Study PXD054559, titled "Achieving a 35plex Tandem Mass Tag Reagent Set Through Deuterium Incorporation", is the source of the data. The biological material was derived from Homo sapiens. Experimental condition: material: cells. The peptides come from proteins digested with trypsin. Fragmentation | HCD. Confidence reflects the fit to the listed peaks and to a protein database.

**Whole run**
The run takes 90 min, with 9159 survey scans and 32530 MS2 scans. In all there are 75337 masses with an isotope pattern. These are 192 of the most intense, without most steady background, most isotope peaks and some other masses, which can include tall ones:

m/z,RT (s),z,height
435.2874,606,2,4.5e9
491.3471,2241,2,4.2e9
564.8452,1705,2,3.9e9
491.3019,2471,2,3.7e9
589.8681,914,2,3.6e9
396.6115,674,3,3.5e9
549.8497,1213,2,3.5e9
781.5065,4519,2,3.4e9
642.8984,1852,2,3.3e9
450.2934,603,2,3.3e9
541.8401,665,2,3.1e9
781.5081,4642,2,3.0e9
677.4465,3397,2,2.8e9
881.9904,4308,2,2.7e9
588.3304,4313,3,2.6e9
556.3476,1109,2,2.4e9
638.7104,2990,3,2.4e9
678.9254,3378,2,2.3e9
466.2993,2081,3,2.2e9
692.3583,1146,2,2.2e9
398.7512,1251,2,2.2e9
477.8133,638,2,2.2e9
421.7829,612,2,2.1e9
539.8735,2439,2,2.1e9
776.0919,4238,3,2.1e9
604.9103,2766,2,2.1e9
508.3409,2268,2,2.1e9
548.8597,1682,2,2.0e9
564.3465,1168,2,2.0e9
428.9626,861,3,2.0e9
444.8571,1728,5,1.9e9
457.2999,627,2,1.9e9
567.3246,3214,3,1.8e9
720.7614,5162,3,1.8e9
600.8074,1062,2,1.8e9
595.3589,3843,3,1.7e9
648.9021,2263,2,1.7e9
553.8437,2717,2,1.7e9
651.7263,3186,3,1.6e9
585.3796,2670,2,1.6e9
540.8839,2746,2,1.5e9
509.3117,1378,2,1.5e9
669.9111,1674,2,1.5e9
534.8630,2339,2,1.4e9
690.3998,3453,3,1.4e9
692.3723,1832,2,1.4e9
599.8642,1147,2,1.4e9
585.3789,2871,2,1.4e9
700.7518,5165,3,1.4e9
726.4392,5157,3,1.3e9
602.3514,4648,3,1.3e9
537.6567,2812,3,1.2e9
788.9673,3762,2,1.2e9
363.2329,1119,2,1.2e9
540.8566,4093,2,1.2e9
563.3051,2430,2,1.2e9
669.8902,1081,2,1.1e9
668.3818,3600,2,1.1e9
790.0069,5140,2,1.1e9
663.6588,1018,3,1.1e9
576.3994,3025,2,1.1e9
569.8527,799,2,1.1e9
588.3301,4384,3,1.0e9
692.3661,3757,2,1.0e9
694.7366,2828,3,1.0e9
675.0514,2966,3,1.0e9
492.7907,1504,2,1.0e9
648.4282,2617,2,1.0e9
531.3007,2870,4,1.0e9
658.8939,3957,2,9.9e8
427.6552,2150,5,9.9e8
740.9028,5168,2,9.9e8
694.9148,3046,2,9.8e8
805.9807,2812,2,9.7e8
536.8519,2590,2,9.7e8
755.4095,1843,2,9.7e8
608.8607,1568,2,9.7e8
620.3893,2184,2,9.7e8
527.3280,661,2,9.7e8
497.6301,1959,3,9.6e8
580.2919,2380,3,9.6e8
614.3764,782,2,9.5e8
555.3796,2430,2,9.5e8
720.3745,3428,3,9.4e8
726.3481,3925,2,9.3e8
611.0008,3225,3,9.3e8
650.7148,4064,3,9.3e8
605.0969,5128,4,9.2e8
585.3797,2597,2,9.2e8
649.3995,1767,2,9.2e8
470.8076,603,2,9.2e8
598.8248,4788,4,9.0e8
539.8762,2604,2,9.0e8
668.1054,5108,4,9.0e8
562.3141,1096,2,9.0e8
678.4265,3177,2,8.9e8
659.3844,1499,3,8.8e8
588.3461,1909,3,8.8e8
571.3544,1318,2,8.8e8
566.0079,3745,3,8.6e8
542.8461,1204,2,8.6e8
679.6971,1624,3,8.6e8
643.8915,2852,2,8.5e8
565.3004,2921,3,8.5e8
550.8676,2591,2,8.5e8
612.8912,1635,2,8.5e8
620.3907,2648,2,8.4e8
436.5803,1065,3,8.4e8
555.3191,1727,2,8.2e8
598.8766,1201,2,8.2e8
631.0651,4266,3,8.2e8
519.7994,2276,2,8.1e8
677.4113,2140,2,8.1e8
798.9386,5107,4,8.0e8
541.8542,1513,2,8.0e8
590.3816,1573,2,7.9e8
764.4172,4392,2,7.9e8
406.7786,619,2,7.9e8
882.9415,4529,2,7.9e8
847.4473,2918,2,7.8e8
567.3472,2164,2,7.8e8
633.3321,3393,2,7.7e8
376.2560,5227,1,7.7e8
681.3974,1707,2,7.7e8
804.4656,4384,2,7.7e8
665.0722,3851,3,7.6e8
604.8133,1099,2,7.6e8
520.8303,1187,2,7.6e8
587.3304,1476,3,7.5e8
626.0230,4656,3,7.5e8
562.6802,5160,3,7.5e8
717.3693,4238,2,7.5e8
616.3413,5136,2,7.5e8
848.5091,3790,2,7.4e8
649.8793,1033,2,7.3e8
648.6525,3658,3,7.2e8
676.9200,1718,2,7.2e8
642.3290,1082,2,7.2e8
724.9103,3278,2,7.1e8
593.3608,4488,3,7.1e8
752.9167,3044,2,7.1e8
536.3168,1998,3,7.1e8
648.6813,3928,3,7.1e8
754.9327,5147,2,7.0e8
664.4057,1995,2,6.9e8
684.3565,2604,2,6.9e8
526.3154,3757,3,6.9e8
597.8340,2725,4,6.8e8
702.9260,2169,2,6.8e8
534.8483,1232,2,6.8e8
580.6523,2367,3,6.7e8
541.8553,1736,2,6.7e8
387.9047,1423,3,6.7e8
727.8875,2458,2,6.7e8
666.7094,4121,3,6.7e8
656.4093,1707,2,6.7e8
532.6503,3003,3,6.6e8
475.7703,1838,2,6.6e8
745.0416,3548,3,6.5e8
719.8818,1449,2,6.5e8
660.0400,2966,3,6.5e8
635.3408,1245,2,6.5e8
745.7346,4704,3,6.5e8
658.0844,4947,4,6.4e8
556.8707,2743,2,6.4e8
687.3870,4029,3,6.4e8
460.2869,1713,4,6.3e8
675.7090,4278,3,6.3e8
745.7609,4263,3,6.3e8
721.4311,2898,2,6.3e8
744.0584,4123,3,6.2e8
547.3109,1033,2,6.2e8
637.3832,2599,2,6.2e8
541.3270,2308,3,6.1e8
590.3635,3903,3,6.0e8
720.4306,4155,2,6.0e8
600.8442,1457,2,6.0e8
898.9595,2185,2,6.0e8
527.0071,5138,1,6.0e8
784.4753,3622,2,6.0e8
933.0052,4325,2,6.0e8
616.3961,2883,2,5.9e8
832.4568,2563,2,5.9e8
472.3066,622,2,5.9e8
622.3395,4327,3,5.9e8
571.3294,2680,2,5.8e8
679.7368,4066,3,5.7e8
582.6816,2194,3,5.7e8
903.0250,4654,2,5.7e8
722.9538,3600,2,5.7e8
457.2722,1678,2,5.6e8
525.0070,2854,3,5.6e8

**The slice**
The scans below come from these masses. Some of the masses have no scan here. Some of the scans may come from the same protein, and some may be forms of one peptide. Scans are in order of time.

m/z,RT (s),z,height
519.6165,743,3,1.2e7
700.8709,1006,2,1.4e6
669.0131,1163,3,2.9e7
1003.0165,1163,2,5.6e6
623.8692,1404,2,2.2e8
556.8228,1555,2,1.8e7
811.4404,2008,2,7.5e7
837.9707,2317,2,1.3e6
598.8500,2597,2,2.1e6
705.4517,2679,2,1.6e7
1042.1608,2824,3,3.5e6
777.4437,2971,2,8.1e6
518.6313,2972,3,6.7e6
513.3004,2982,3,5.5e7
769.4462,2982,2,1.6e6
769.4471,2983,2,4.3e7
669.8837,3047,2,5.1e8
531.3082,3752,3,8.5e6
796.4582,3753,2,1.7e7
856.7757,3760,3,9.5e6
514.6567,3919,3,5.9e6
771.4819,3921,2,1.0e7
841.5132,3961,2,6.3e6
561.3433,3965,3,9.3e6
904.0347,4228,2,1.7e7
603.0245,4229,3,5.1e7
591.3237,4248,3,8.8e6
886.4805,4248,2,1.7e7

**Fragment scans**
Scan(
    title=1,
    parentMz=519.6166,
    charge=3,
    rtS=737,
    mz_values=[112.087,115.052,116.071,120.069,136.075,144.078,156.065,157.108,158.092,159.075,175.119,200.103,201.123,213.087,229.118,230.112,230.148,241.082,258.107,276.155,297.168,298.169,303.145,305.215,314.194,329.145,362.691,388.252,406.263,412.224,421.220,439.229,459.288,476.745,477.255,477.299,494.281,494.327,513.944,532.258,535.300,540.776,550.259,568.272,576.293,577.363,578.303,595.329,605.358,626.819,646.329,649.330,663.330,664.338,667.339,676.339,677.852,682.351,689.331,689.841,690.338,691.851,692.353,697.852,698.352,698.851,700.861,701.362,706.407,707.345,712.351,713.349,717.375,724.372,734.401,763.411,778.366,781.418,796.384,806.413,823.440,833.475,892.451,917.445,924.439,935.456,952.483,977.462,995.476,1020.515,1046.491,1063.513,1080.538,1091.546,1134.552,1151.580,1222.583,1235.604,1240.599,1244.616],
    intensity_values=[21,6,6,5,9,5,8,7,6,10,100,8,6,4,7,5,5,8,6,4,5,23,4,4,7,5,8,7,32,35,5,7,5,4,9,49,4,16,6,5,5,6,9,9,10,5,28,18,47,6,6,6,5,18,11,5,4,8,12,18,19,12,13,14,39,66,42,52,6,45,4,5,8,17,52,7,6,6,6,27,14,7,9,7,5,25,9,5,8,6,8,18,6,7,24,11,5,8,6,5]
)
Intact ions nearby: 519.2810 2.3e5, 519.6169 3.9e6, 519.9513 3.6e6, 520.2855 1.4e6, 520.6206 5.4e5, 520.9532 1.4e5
Candidate: (tmtpro)-TAQEVETYRR (confidence 0.99)
Peak identities: 175.119 = y1, 494.281 = y3, 595.329 = y4, 298.169 = y4(2+), 724.372 = y5, 362.691 = y5(2+), 823.440 = y6, 412.224 = y6(2+), 952.483 = y7, 476.745 = y7(2+), 1080.538 = y8, 540.776 = y8(2+), 1151.580 = y9, 576.293 = y9(2+), 406.263 = b1, 477.299 = b2, 605.358 = b3, 734.401 = b4, 833.475 = b5, 157.108 = y1-H2O, 158.092 = y1-NH3, 314.194 = y2-NH3, 477.255 = y3-NH3, 578.303 = y4-NH3, 707.345 = y5-NH3, 806.413 = y6-NH3, 935.456 = y7-NH3, 1063.513 = y8-NH3, 532.258 = y8-NH3(2+), 1134.552 = y9-NH3, 459.288 = b2-H2O, 717.375 = b4-NH3, 577.363 = a3, 706.407 = a4, 513.944 = parent-NH3(3+), 200.103 = internal AQ, 201.123 = internal EV-CO, 229.118 = internal EV, 230.112 = internal QE-CO, 258.107 = internal QE, 329.145 = internal AQE, 421.220 = internal TYR, 550.259 = internal ETYR, 112.087 = Imm-R-NH3, 136.075 = Imm-Y, 305.215 = whole tag

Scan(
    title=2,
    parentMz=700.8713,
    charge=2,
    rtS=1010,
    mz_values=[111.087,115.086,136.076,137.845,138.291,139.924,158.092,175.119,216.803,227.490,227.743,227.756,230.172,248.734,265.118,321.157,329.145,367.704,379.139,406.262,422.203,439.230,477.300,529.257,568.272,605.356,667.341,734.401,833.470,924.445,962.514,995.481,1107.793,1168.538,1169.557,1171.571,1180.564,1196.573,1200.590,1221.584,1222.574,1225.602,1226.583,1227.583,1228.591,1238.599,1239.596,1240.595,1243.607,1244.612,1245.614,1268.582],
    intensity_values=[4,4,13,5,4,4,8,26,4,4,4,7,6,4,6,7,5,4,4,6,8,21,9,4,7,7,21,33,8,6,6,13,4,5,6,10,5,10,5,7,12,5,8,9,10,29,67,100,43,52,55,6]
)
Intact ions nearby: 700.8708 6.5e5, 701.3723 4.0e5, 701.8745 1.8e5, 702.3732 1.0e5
Compared with scan 1, this peptide measures about 156.10 Da lighter. Recurring here: scan 1's b1, b2, b3, b4, b5 and y1. Shifted by that mass: scan 1's y4 to 439.230 (y3 here), y5 to 568.272 (y4 here), y6 to 667.341 (y5 here), y8 to 924.445 (y7 here), y9 to 995.481 (y8 here).
Candidate: (tmtpro)-TAQEVETYR (confidence 0.99)
Peak identities: 175.119 = y1, 439.230 = y3, 568.272 = y4, 667.341 = y5, 924.445 = y7, 995.481 = y8, 406.262 = b1, 477.300 = b2, 605.356 = b3, 734.401 = b4, 833.470 = b5, 962.514 = b6, 158.092 = y1-NH3, 321.157 = y2-NH3, 422.203 = y3-NH3, 329.145 = internal AQE, 136.076 = Imm-Y

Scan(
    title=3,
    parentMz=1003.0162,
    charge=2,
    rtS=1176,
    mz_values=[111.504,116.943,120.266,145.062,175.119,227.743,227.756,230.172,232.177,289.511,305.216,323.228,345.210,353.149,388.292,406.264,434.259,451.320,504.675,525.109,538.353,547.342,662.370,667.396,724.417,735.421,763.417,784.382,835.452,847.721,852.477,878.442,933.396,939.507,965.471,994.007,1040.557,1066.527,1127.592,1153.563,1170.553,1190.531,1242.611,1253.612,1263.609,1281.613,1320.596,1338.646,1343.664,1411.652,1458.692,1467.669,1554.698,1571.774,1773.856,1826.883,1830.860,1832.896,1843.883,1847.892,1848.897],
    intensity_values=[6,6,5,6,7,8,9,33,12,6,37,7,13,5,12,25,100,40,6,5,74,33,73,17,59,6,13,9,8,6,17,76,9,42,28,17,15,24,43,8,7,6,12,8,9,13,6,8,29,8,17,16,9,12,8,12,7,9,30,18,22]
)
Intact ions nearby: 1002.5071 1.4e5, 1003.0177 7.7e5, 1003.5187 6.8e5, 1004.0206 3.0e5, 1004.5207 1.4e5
Candidate: (tmtpro)-EIDTDSTSQGESK(tmtpro) (confidence 0.99)
Peak identities: 451.320 = y1, 538.353 = y2, 667.396 = y3, 724.417 = y4, 852.477 = y5, 939.507 = y6, 1040.557 = y7, 1127.592 = y8, 1242.611 = y9, 1343.664 = y10, 1458.692 = y11, 1571.774 = y12, 434.259 = b1, 547.342 = b2, 662.370 = b3, 763.417 = b4, 878.442 = b5, 965.471 = b6, 1066.527 = b7, 1153.563 = b8, 1281.613 = b9, 1338.646 = b10, 1467.669 = b11, 1554.698 = b12, 835.452 = y5-NH3, 1263.609 = b9-H2O, 406.264 = a1, 735.421 = a4, 994.007 = parent-H2O(2+), 305.216 = whole tag

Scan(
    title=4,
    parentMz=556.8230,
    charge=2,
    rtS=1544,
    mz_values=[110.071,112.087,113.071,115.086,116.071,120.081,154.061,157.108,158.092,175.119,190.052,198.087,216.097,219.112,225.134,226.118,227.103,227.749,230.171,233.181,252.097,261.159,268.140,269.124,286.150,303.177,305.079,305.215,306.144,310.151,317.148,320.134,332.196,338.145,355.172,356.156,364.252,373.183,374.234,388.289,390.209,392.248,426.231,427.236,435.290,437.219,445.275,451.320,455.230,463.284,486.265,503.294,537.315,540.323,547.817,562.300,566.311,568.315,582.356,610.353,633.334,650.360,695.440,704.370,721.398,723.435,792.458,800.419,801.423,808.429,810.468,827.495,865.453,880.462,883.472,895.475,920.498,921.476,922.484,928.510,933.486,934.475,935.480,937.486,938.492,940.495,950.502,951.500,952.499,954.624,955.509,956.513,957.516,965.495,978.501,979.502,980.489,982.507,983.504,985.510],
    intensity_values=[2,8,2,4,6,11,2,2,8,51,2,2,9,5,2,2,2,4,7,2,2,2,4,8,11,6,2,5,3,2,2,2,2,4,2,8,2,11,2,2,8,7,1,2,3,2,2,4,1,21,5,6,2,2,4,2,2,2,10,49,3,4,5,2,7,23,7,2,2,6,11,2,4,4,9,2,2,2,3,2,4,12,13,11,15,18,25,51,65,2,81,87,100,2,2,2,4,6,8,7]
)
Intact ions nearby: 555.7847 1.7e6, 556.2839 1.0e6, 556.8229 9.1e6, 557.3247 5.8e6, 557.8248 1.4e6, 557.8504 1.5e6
Candidate: (tmtpro)-SAFLSQR (confidence 0.99)
Peak identities: 175.119 = y1, 303.177 = y2, 390.209 = y3, 503.294 = y4, 650.360 = y5, 721.398 = y6, 392.248 = b1, 463.284 = b2, 610.353 = b3, 723.435 = b4, 810.468 = b5, 157.108 = y1-H2O, 158.092 = y1-NH3, 286.150 = y2-NH3, 373.183 = y3-NH3, 486.265 = y4-NH3, 633.334 = y5-NH3, 704.370 = y6-NH3, 445.275 = b2-H2O, 792.458 = b5-H2O, 364.252 = a1, 435.290 = a2, 582.356 = a3, 695.440 = a4, 547.817 = parent-H2O(2+), 332.196 = internal AFL, 112.087 = Imm-R-NH3, 120.081 = Imm-F, 305.215 = whole tag

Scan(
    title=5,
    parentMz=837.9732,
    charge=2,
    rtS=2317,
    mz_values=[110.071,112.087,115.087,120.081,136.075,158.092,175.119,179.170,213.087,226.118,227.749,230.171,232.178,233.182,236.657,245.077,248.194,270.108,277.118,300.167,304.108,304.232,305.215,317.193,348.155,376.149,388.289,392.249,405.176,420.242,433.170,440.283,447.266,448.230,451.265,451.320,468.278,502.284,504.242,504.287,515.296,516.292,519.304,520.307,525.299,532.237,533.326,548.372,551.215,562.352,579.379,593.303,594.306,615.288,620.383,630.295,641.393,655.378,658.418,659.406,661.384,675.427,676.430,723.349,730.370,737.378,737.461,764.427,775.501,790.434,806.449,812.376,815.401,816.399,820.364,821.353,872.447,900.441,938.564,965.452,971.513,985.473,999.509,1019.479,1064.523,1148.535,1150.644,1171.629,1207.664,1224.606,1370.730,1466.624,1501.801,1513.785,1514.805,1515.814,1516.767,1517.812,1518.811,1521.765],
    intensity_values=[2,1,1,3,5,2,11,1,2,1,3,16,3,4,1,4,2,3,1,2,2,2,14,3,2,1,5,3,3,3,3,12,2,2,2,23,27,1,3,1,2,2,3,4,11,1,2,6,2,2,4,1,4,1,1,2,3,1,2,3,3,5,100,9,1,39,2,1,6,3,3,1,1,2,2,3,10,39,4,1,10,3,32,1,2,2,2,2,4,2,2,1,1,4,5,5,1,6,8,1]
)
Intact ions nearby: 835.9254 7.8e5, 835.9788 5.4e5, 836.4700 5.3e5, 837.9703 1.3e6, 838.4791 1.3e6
Candidate: (tmtpro)-YGPDYVPQK(tmtpro) (confidence 0.99)
Peak identities: 451.320 = y1, 579.379 = y2, 676.430 = y3, 775.501 = y4, 938.564 = y5, 1150.644 = y7, 1207.664 = y8, 468.278 = b1, 525.299 = b2, 737.378 = b4, 900.441 = b5, 999.509 = b6, 562.352 = y2-NH3, 658.418 = y3-H2O, 659.406 = y3-NH3, 440.283 = a1, 872.447 = a5, 971.513 = a6, 213.087 = internal PD, 226.118 = internal PQ, 270.108 = internal GPD, 376.149 = internal PDY, 433.170 = internal GPDY, 136.075 = Imm-Y, 305.215 = whole tag

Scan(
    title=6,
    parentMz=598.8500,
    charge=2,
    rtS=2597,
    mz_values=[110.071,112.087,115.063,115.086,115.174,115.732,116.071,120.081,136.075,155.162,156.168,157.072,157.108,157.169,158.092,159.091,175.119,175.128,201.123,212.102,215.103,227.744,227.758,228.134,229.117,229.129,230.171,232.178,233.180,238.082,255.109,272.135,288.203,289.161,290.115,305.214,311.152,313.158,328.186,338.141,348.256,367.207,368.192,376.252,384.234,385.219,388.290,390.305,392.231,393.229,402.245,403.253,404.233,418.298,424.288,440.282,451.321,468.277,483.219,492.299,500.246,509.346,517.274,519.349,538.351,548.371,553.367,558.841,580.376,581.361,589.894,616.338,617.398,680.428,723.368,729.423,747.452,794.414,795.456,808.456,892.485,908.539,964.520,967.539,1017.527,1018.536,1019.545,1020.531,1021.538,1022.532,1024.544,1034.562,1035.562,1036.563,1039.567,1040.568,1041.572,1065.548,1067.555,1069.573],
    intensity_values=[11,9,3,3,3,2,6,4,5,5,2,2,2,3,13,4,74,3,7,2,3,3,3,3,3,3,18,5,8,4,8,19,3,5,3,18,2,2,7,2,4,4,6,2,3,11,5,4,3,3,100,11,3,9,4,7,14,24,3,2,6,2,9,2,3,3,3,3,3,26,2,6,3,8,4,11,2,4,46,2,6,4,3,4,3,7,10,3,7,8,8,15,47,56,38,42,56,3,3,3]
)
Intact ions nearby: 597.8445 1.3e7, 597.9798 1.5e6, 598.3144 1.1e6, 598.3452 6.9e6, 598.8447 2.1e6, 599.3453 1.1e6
Candidate: (tmtpro)-YIVDLNR (confidence 0.99)
Peak identities: 175.119 = y1, 289.161 = y2, 402.245 = y3, 517.274 = y4, 616.338 = y5, 729.423 = y6, 468.277 = b1, 581.361 = b2, 680.428 = b3, 795.456 = b4, 908.539 = b5, 157.108 = y1-H2O, 158.092 = y1-NH3, 272.135 = y2-NH3, 384.234 = y3-H2O, 385.219 = y3-NH3, 500.246 = y4-NH3, 440.282 = a1, 553.367 = a2, 328.186 = internal IVD, 112.087 = Imm-R-NH3, 136.075 = Imm-Y, 305.214 = whole tag

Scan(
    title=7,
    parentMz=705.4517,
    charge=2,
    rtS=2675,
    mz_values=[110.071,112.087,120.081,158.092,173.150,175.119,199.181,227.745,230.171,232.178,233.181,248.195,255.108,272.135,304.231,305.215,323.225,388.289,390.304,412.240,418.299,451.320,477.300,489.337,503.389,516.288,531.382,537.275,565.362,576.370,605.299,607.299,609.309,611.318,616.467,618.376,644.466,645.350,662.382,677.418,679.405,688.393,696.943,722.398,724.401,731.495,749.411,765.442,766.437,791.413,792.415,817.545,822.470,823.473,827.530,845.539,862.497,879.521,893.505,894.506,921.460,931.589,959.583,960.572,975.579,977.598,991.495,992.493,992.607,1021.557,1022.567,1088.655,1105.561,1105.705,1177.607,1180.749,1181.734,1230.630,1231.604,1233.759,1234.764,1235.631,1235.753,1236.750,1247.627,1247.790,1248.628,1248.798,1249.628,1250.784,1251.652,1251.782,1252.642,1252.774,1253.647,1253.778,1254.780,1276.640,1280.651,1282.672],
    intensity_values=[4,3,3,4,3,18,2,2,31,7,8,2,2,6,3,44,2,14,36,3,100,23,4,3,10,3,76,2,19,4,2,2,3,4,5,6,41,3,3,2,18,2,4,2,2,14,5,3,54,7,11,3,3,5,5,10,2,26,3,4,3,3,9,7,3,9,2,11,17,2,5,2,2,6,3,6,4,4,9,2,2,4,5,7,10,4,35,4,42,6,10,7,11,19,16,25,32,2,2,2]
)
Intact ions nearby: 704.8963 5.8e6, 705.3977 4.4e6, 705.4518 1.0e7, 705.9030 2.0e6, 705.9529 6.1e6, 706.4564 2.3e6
Candidate: (tmtpro)-LIISNNK(tmtpro) (confidence 0.55) or (tmtpro)-LILSNNK(tmtpro) (confidence 0.35) or (tmtpro)-LLLSNNK(tmtpro) (confidence 0.05)
Leucine and isoleucine cannot be told apart here.
Peak identities for the leading candidate: 451.320 = y1, 565.362 = y2, 679.405 = y3, 766.437 = y4, 879.521 = y5, 992.607 = y6, 418.299 = b1, 531.382 = b2, 644.466 = b3, 731.495 = b4, 845.539 = b5, 959.583 = b6, 662.382 = y3-NH3, 749.411 = y4-NH3, 862.497 = y5-NH3, 975.579 = y6-NH3, 827.530 = b5-H2O, 390.304 = a1, 503.389 = a2, 616.467 = a3, 817.545 = a5, 931.589 = a6, 696.943 = parent-NH3(2+), 305.215 = whole tag

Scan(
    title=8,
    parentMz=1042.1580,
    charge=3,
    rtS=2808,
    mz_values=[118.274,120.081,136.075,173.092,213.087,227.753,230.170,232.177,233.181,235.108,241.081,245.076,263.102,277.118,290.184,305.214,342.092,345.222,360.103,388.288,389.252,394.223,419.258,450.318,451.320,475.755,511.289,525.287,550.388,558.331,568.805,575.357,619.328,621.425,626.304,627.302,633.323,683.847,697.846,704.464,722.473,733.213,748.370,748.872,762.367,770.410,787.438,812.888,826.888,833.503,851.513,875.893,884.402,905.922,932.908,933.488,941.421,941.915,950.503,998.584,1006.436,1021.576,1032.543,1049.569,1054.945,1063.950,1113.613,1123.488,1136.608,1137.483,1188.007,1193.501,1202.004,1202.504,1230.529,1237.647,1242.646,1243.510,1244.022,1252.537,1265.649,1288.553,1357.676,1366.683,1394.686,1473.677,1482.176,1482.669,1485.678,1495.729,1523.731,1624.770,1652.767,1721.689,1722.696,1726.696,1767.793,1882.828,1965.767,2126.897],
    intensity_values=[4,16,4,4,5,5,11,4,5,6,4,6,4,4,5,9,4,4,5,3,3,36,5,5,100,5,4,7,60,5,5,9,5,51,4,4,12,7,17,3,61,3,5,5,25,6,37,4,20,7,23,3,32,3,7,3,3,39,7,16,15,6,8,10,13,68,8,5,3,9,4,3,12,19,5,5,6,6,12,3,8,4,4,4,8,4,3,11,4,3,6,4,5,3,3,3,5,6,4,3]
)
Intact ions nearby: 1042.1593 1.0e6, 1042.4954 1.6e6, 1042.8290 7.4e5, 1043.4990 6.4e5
Candidate: (tmtpro)-NRPDYVSEEEEDDEDFETAVK(tmtpro) (confidence 0.99)
Peak identities: 451.320 = y1, 550.388 = y2, 621.425 = y3, 722.473 = y4, 851.513 = y5, 998.584 = y6, 1113.613 = y7, 1242.646 = y8, 1357.676 = y9, 419.258 = b1, 575.357 = b2, 787.438 = b4, 394.223 = b4(2+), 950.503 = b5, 475.755 = b5(2+), 1049.569 = b6, 525.287 = b6(2+), 1136.608 = b7, 568.805 = b7(2+), 1265.649 = b8, 633.323 = b8(2+), 1394.686 = b9, 697.846 = b9(2+), 1523.731 = b10, 762.367 = b10(2+), 1652.767 = b11, 826.888 = b11(2+), 1767.793 = b12, 884.402 = b12(2+), 1882.828 = b13, 941.915 = b13(2+), 1006.436 = b14(2+), 2126.897 = b15, 1063.950 = b15(2+), 1137.483 = b16(2+), 1202.004 = b17(2+), 1252.537 = b18(2+), 704.464 = y4-H2O, 833.503 = y5-H2O, 558.331 = b2-NH3, 770.410 = b4-NH3, 1032.543 = b6-NH3, 875.893 = b12-NH3(2+), 932.908 = b13-H2O(2+), 1054.945 = b15-H2O(2+), 1193.501 = b17-NH3(2+), 1243.510 = b18-H2O(2+), 1244.022 = b18-NH3(2+), 1021.576 = a6, 1237.647 = a8, 1366.683 = a9, 1495.729 = a10, 1624.770 = a11, 173.092 = internal TA, 213.087 = internal PD, 235.108 = internal DF-CO, 245.076 = internal ED, 263.102 = internal DF, 277.118 = internal FE, 342.092 = internal EDD-H2O, 360.103 = internal EDD, 120.081 = Imm-F, 136.075 = Imm-Y, 305.214 = whole tag, 1202.504 = b17(2+) isotope

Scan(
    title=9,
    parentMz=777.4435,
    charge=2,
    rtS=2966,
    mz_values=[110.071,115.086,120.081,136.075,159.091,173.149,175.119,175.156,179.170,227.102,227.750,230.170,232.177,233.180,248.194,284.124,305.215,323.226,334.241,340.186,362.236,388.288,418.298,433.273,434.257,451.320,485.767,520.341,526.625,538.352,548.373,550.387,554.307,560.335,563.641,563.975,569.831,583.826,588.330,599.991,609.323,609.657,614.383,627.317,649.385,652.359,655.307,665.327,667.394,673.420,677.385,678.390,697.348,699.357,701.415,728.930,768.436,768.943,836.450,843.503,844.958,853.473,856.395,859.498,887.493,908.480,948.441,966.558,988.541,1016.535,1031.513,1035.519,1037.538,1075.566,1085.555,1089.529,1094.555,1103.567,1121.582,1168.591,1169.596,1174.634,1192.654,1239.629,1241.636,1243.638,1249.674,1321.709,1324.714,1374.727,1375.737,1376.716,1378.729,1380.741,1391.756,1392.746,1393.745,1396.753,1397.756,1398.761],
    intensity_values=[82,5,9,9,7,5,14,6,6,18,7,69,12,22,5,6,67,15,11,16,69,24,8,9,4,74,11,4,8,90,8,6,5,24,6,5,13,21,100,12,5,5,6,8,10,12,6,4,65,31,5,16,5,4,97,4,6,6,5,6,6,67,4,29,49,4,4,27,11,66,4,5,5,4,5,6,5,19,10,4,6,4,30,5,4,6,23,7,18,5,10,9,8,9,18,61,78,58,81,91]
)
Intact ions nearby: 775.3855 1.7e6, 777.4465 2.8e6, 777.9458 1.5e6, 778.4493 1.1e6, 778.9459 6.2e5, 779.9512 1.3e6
Candidate: (tmtpro)-GPELWESK(tmtpro) (confidence 0.99)
Peak identities: 451.320 = y1, 538.352 = y2, 667.394 = y3, 853.473 = y4, 966.558 = y5, 1192.654 = y7, 362.236 = b1, 588.330 = b3, 701.415 = b4, 887.493 = b5, 1016.535 = b6, 1103.567 = b7, 520.341 = y2-H2O, 649.385 = y3-H2O, 836.450 = y4-NH3, 1174.634 = y7-H2O, 1085.555 = b7-H2O, 334.241 = a1, 560.335 = a3, 673.420 = a4, 859.498 = a5, 988.541 = a6, 1075.566 = a7, 768.436 = parent-H2O(2+), 227.102 = internal PE, 340.186 = internal PEL, 655.307 = internal PELWE, 159.091 = Imm-W, 305.215 = whole tag, 768.943 = parent-H2O(2+) isotope

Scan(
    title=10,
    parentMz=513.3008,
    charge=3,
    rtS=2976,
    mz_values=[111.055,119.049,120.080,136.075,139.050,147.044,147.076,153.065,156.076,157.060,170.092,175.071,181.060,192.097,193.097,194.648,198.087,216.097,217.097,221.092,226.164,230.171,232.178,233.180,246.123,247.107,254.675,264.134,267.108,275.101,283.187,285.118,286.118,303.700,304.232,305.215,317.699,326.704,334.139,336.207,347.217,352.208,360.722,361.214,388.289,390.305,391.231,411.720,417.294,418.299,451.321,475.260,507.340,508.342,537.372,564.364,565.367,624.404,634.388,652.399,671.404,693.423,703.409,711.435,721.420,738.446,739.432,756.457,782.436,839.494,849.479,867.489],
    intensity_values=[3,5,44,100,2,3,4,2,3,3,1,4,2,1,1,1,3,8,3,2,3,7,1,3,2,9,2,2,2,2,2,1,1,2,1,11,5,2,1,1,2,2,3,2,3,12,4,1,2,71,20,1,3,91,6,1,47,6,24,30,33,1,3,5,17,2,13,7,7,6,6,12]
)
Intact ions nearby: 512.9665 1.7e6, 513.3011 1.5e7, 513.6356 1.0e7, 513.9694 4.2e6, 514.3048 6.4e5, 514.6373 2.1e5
Candidate: (tmtpro)-LFSSQYGK(tmtpro) (confidence 0.99)
Peak identities: 451.321 = y1, 226.164 = y1(2+), 508.342 = y2, 254.675 = y2(2+), 671.404 = y3, 336.207 = y3(2+), 418.299 = b1, 565.367 = b2, 652.399 = b3, 739.432 = b4, 867.489 = b5, 782.436 = y4-NH3, 634.388 = b3-H2O, 721.420 = b4-H2O, 849.479 = b5-H2O, 390.305 = a1, 537.372 = a2, 624.404 = a3, 711.435 = a4, 839.494 = a5, 147.076 = internal SS-CO, 157.060 = internal SS-H2O, 175.071 = internal SS, 193.097 = internal YG-CO, 198.087 = internal SQ-H2O, 216.097 = internal SQ, 221.092 = internal YG, 120.080 = Imm-F, 136.075 = Imm-Y, 305.215 = whole tag

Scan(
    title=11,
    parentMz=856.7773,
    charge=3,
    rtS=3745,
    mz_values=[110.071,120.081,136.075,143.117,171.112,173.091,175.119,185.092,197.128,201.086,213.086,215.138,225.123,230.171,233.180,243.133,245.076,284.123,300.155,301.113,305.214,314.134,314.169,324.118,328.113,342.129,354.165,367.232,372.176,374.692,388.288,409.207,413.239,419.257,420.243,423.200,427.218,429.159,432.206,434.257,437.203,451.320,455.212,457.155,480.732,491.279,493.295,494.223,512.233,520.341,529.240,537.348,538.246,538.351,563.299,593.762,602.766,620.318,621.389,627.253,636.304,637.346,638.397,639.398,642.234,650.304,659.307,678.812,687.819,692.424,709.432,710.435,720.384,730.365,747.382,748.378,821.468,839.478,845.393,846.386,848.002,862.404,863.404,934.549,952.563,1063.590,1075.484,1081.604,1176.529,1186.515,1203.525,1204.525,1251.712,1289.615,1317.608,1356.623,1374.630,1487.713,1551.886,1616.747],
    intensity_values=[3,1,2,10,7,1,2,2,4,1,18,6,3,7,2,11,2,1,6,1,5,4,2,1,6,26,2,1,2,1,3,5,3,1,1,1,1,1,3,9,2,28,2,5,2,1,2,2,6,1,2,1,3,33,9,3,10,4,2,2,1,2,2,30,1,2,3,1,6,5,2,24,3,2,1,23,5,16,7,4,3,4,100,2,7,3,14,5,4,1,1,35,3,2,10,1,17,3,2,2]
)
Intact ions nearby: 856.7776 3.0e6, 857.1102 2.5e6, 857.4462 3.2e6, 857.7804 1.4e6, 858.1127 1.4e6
Candidate: (tmtpro)-EEGQDPDEIGIELEATSK(tmtpro) (confidence 0.99)
Peak identities: 451.320 = y1, 538.351 = y2, 639.398 = y3, 710.435 = y4, 839.478 = y5, 420.243 = y5(2+), 952.563 = y6, 1081.604 = y7, 1251.712 = y9, 434.257 = b1, 563.299 = b2, 620.318 = b3, 748.378 = b4, 863.404 = b5, 1075.484 = b7, 1204.525 = b8, 1317.608 = b9, 1374.630 = b10, 1487.713 = b11, 1616.747 = b12, 520.341 = y2-H2O, 621.389 = y3-H2O, 692.424 = y4-H2O, 821.468 = y5-H2O, 934.549 = y6-H2O, 1063.590 = y7-H2O, 730.365 = b4-H2O, 845.393 = b5-H2O, 846.386 = b5-NH3, 1186.515 = b8-H2O, 1356.623 = b10-H2O, 720.384 = a4, 1176.529 = a8, 1289.615 = a9, 143.117 = internal IG-CO, 171.112 = internal IG, 173.091 = internal AT, 185.092 = internal DP-CO, 201.086 = internal EA, 213.086 = internal DP, 215.138 = internal EI-CO, 225.123 = internal EI-H2O, 243.133 = internal EI, 245.076 = internal DE, 300.155 = internal EIG, 301.113 = internal GQD, 314.169 = internal LEA, 324.118 = internal PDE-H2O, 328.113 = internal DPD, 342.129 = internal PDE, 354.165 = internal ELE-H2O, 372.176 = internal ELE, 413.239 = internal EIGI, 455.212 = internal PDEI, 457.155 = internal DPDE, 512.233 = internal PDEIG, 305.214 = whole tag

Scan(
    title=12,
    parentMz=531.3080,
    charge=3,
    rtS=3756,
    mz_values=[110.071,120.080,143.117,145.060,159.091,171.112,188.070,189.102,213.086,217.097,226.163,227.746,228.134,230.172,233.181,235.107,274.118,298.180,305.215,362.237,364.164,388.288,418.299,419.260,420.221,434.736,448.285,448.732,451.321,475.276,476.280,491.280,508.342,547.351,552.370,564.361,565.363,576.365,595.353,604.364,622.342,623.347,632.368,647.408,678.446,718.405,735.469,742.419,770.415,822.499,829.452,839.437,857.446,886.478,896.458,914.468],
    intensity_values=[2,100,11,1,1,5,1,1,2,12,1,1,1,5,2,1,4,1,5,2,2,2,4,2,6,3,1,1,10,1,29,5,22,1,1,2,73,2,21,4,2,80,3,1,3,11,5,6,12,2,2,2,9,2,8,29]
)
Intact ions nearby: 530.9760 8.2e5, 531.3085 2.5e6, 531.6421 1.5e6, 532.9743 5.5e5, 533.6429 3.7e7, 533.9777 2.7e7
Candidate: (tmtpro)-GGGFFSGLGGK(tmtpro) (confidence 0.99)
Peak identities: 451.321 = y1, 226.163 = y1(2+), 508.342 = y2, 565.363 = y3, 678.446 = y4, 735.469 = y5, 822.499 = y6, 362.237 = b1, 419.260 = b2, 476.280 = b3, 623.347 = b4, 770.415 = b5, 857.446 = b6, 914.468 = b7, 547.351 = y3-H2O, 839.437 = b6-H2O, 896.458 = b7-H2O, 448.285 = a3, 595.353 = a4, 742.419 = a5, 829.452 = a6, 886.478 = a7, 143.117 = internal GL-CO, 145.060 = internal SG, 171.112 = internal GL, 217.097 = internal FS-H2O, 228.134 = internal GLG, 235.107 = internal FS, 120.080 = Imm-F, 305.215 = whole tag

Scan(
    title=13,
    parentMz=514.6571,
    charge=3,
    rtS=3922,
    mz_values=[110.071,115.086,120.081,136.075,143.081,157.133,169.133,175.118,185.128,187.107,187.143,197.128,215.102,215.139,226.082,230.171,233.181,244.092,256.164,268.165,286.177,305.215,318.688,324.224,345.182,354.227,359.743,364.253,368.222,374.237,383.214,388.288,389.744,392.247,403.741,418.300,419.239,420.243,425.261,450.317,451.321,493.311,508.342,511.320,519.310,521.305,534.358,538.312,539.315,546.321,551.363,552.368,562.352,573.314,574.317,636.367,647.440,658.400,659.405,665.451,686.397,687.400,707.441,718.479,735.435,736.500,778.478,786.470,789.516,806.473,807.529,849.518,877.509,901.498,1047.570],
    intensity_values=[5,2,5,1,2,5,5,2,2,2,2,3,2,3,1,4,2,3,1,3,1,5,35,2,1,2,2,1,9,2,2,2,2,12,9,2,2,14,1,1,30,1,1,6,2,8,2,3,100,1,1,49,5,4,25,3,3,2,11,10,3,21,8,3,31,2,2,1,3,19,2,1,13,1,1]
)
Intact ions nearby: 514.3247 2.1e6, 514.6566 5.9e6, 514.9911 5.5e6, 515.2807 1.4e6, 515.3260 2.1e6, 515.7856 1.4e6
Candidate: (tmtpro)-SFPVAALTK(tmtpro) (confidence 0.99)
Peak identities: 451.321 = y1, 552.368 = y2, 665.451 = y3, 807.529 = y5, 392.247 = b1, 539.315 = b2, 636.367 = b3, 735.435 = b4, 806.473 = b5, 877.509 = b6, 534.358 = y2-H2O, 647.440 = y3-H2O, 324.224 = y3-H2O(2+), 718.479 = y4-H2O, 359.743 = y4-H2O(2+), 789.516 = y5-H2O, 521.305 = b2-H2O, 364.253 = a1, 511.320 = a2, 707.441 = a4, 778.478 = a5, 849.518 = a6, 115.086 = internal AA-CO, 143.081 = internal AA, 157.133 = internal AL-CO, 169.133 = internal PV-CO, 185.128 = internal AL, 187.143 = internal LT-CO, 197.128 = internal PV, 215.139 = internal LT, 256.164 = internal AAL, 268.165 = internal PVA, 286.177 = internal ALT, 120.081 = Imm-F, 305.215 = whole tag

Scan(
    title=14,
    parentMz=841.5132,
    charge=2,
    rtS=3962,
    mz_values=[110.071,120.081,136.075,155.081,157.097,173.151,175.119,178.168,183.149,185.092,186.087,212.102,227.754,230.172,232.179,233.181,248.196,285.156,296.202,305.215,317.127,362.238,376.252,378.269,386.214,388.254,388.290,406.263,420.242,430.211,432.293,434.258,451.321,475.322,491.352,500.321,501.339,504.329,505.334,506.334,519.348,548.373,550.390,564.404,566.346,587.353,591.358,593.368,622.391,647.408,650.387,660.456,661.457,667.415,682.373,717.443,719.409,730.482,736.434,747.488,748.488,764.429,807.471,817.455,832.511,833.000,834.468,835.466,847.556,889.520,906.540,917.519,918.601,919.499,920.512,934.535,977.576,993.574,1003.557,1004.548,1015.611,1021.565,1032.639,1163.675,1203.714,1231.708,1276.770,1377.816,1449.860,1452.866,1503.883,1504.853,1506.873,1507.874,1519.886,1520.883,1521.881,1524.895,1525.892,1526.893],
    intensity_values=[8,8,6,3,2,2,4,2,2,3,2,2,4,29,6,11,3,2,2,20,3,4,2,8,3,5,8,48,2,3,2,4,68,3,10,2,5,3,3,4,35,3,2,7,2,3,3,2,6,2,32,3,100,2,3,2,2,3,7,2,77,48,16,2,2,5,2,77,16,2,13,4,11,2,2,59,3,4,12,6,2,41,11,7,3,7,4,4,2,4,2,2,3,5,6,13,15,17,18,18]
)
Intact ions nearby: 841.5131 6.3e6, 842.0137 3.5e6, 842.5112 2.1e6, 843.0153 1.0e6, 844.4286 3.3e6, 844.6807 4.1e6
Candidate: (tmtpro)-TLMNAVSPLK(tmtpro) (confidence 0.99)
Peak identities: 451.321 = y1, 564.404 = y2, 661.457 = y3, 748.488 = y4, 847.556 = y5, 918.601 = y6, 1032.639 = y7, 1163.675 = y8, 1276.770 = y9, 406.263 = b1, 519.348 = b2, 650.387 = b3, 764.429 = b4, 835.466 = b5, 934.535 = b6, 1021.565 = b7, 1231.708 = b9, 730.482 = y4-H2O, 1015.611 = y7-NH3, 501.339 = b2-H2O, 817.455 = b5-H2O, 917.519 = b6-NH3, 1003.557 = b7-H2O, 1004.548 = b7-NH3, 378.269 = a1, 491.352 = a2, 622.391 = a3, 736.434 = a4, 807.471 = a5, 906.540 = a6, 993.574 = a7, 1203.714 = a9, 832.511 = parent-H2O(2+), 833.000 = parent-NH3(2+), 157.097 = internal SP-CO, 185.092 = internal SP, 186.087 = internal NA, 285.156 = internal NAV, 317.127 = internal MNA, 430.211 = internal LMNA, 305.215 = whole tag

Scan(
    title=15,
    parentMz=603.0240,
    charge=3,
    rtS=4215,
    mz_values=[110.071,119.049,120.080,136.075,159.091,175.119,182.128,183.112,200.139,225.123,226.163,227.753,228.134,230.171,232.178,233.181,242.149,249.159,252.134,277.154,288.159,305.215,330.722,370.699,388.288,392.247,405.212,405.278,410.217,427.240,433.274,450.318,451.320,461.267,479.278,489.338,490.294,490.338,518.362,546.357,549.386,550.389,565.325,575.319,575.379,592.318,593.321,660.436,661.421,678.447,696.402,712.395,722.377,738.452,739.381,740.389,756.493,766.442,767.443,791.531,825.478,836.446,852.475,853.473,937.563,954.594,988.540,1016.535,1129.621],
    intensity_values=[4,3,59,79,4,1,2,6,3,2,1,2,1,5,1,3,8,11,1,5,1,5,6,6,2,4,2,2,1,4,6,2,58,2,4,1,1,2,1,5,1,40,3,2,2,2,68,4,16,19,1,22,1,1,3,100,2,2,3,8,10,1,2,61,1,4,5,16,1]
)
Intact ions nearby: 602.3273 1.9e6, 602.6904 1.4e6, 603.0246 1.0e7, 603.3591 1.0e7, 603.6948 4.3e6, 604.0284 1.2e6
Candidate: (tmtpro)-SSNFLYLQVK(tmtpro) (confidence 0.99)
Peak identities: 451.320 = y1, 226.163 = y1(2+), 550.389 = y2, 678.447 = y3, 791.531 = y4, 954.594 = y5, 392.247 = b1, 479.278 = b2, 593.321 = b3, 740.389 = b4, 853.473 = b5, 1016.535 = b6, 1129.621 = b7, 660.436 = y3-H2O, 661.421 = y3-NH3, 937.563 = y5-NH3, 461.267 = b2-H2O, 722.377 = b4-H2O, 836.446 = b5-NH3, 565.325 = a3, 712.395 = a4, 825.478 = a5, 988.540 = a6, 200.139 = internal QV-CO, 228.134 = internal QV, 242.149 = internal LQ, 249.159 = internal LY-CO, 277.154 = internal LY, 405.212 = internal YLQ, 120.080 = Imm-F, 136.075 = Imm-Y, 305.215 = whole tag

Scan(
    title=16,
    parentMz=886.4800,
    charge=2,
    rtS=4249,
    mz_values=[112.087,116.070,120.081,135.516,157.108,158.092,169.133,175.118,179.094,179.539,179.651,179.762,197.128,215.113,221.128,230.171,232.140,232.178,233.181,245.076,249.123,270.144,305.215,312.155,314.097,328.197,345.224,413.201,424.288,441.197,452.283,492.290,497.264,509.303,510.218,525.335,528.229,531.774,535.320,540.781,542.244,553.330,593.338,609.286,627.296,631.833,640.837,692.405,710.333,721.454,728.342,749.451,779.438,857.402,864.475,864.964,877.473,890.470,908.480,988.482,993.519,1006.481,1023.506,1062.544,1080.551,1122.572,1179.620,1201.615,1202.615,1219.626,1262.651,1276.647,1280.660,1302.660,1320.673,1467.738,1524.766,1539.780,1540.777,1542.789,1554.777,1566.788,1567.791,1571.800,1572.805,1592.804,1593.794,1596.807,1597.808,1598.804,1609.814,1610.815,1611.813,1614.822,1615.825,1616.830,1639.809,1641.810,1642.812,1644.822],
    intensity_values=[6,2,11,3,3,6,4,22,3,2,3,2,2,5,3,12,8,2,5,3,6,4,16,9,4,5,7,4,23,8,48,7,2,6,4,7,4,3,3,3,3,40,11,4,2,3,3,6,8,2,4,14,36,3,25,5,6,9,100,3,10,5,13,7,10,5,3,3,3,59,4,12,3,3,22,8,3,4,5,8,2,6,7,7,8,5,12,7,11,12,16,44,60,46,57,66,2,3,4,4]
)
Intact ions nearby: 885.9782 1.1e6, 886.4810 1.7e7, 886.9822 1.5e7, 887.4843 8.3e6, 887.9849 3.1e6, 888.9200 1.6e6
Candidate: (tmtpro)-FTPVDESVTFIGR (confidence 0.99)
Peak identities: 175.118 = y1, 232.140 = y2, 345.224 = y3, 492.290 = y4, 593.338 = y5, 692.405 = y6, 779.438 = y7, 908.480 = y8, 1023.506 = y9, 1122.572 = y10, 1219.626 = y11, 1320.673 = y12, 452.283 = b1, 553.330 = b2, 749.451 = b4, 864.475 = b5, 993.519 = b6, 1080.551 = b7, 1179.620 = b8, 1280.660 = b9, 157.108 = y1-H2O, 158.092 = y1-NH3, 215.113 = y2-NH3, 328.197 = y3-NH3, 890.470 = y8-H2O, 1006.481 = y9-NH3, 1201.615 = y11-H2O, 1302.660 = y12-H2O, 535.320 = b2-H2O, 1062.544 = b7-H2O, 1262.651 = b9-H2O, 424.288 = a1, 525.335 = a2, 721.454 = a4, 877.473 = parent-H2O(2+), 169.133 = internal PV-CO, 197.128 = internal PV, 221.128 = internal TF-CO, 245.076 = internal DE, 249.123 = internal TF, 312.155 = internal PVD, 413.201 = internal TPVD, 441.197 = internal PVDE, 528.229 = internal PVDES, 627.296 = internal PVDESV, 112.087 = Imm-R-NH3, 120.081 = Imm-F, 305.215 = whole tag, 1202.615 = y11-H2O isotope

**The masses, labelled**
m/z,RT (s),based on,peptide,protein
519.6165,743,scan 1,(tmtpro)-TAQEVETYRR,DDX5
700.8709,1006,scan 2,(tmtpro)-TAQEVETYR,DDX5
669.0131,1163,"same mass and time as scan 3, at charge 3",(tmtpro)-EIDTDSTSQGESK(tmtpro),RANBP2
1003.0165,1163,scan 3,(tmtpro)-EIDTDSTSQGESK(tmtpro),RANBP2
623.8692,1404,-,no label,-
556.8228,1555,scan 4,(tmtpro)-SAFLSQR,NUP214
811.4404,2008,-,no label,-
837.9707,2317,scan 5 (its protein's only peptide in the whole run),(tmtpro)-YGPDYVPQK(tmtpro),TET2 (rests on one peptide)
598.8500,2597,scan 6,(tmtpro)-YIVDLNR,WASHC5
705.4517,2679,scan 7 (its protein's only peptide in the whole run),(tmtpro)-LIISNNK(tmtpro) (I or L uncertain),LRRC40 (or a close relative) (rests on one peptide)
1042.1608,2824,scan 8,(tmtpro)-NRPDYVSEEEEDDEDFETAVK(tmtpro),RANBP2
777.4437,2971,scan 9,(tmtpro)-GPELWESK(tmtpro),WASHC5
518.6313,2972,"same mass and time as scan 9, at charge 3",(tmtpro)-GPELWESK(tmtpro),WASHC5
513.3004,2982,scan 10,(tmtpro)-LFSSQYGK(tmtpro),RANBP2 (or a close relative)
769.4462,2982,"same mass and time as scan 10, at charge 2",(tmtpro)-LFSSQYGK(tmtpro),RANBP2 (or a close relative)
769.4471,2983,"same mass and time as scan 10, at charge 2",(tmtpro)-LFSSQYGK(tmtpro),RANBP2 (or a close relative)
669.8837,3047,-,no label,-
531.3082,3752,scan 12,(tmtpro)-GGGFFSGLGGK(tmtpro),NUP214
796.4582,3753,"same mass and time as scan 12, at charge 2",(tmtpro)-GGGFFSGLGGK(tmtpro),NUP214
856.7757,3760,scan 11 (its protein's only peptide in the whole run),(tmtpro)-EEGQDPDEIGIELEATSK(tmtpro),SAFB2 (rests on one peptide)
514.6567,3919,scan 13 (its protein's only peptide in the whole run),(tmtpro)-SFPVAALTK(tmtpro),SBF1 (rests on one peptide)
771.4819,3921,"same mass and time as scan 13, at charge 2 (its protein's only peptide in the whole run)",(tmtpro)-SFPVAALTK(tmtpro),SBF1 (rests on one peptide)
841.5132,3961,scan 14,(tmtpro)-TLMNAVSPLK(tmtpro),WASHC5
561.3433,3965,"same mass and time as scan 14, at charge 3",(tmtpro)-TLMNAVSPLK(tmtpro),WASHC5
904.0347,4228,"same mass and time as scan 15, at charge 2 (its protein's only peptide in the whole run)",(tmtpro)-SSNFLYLQVK(tmtpro),HTATIP2 (or a close relative) (rests on one peptide)
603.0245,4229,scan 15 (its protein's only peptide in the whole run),(tmtpro)-SSNFLYLQVK(tmtpro),HTATIP2 (or a close relative) (rests on one peptide)
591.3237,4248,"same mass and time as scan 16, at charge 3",(tmtpro)-FTPVDESVTFIGR,WASHC5
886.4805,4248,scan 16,(tmtpro)-FTPVDESVTFIGR,WASHC5

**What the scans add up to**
- Scans 1 and 2: 2 peptides of Probable ATP-dependent RNA helicase DDX5 (DDX5, P17844). These scans cover residues 69-78 of its 614 residues.
- Scans 3, 8 and 10: 3 peptides of E3 SUMO-protein ligase RanBP2 (RANBP2, P49792). These scans cover residues 1978-1985, 2662-2682 and 2824-2836 of its 3224 residues. 1 of the peptides could also come from a close relative.
- Scans 4 and 12: 2 peptides of Nuclear pore complex protein Nup214 (NUP214, P35658). These scans cover residues 970-976 and 1882-1892 of its 2090 residues.
- Scans 6, 9, 14 and 16: 4 peptides of WASH complex subunit 5 (WASHC5, Q12768). These scans cover residues 63-70, 105-111, 811-823 and 911-920 of its 1159 residues.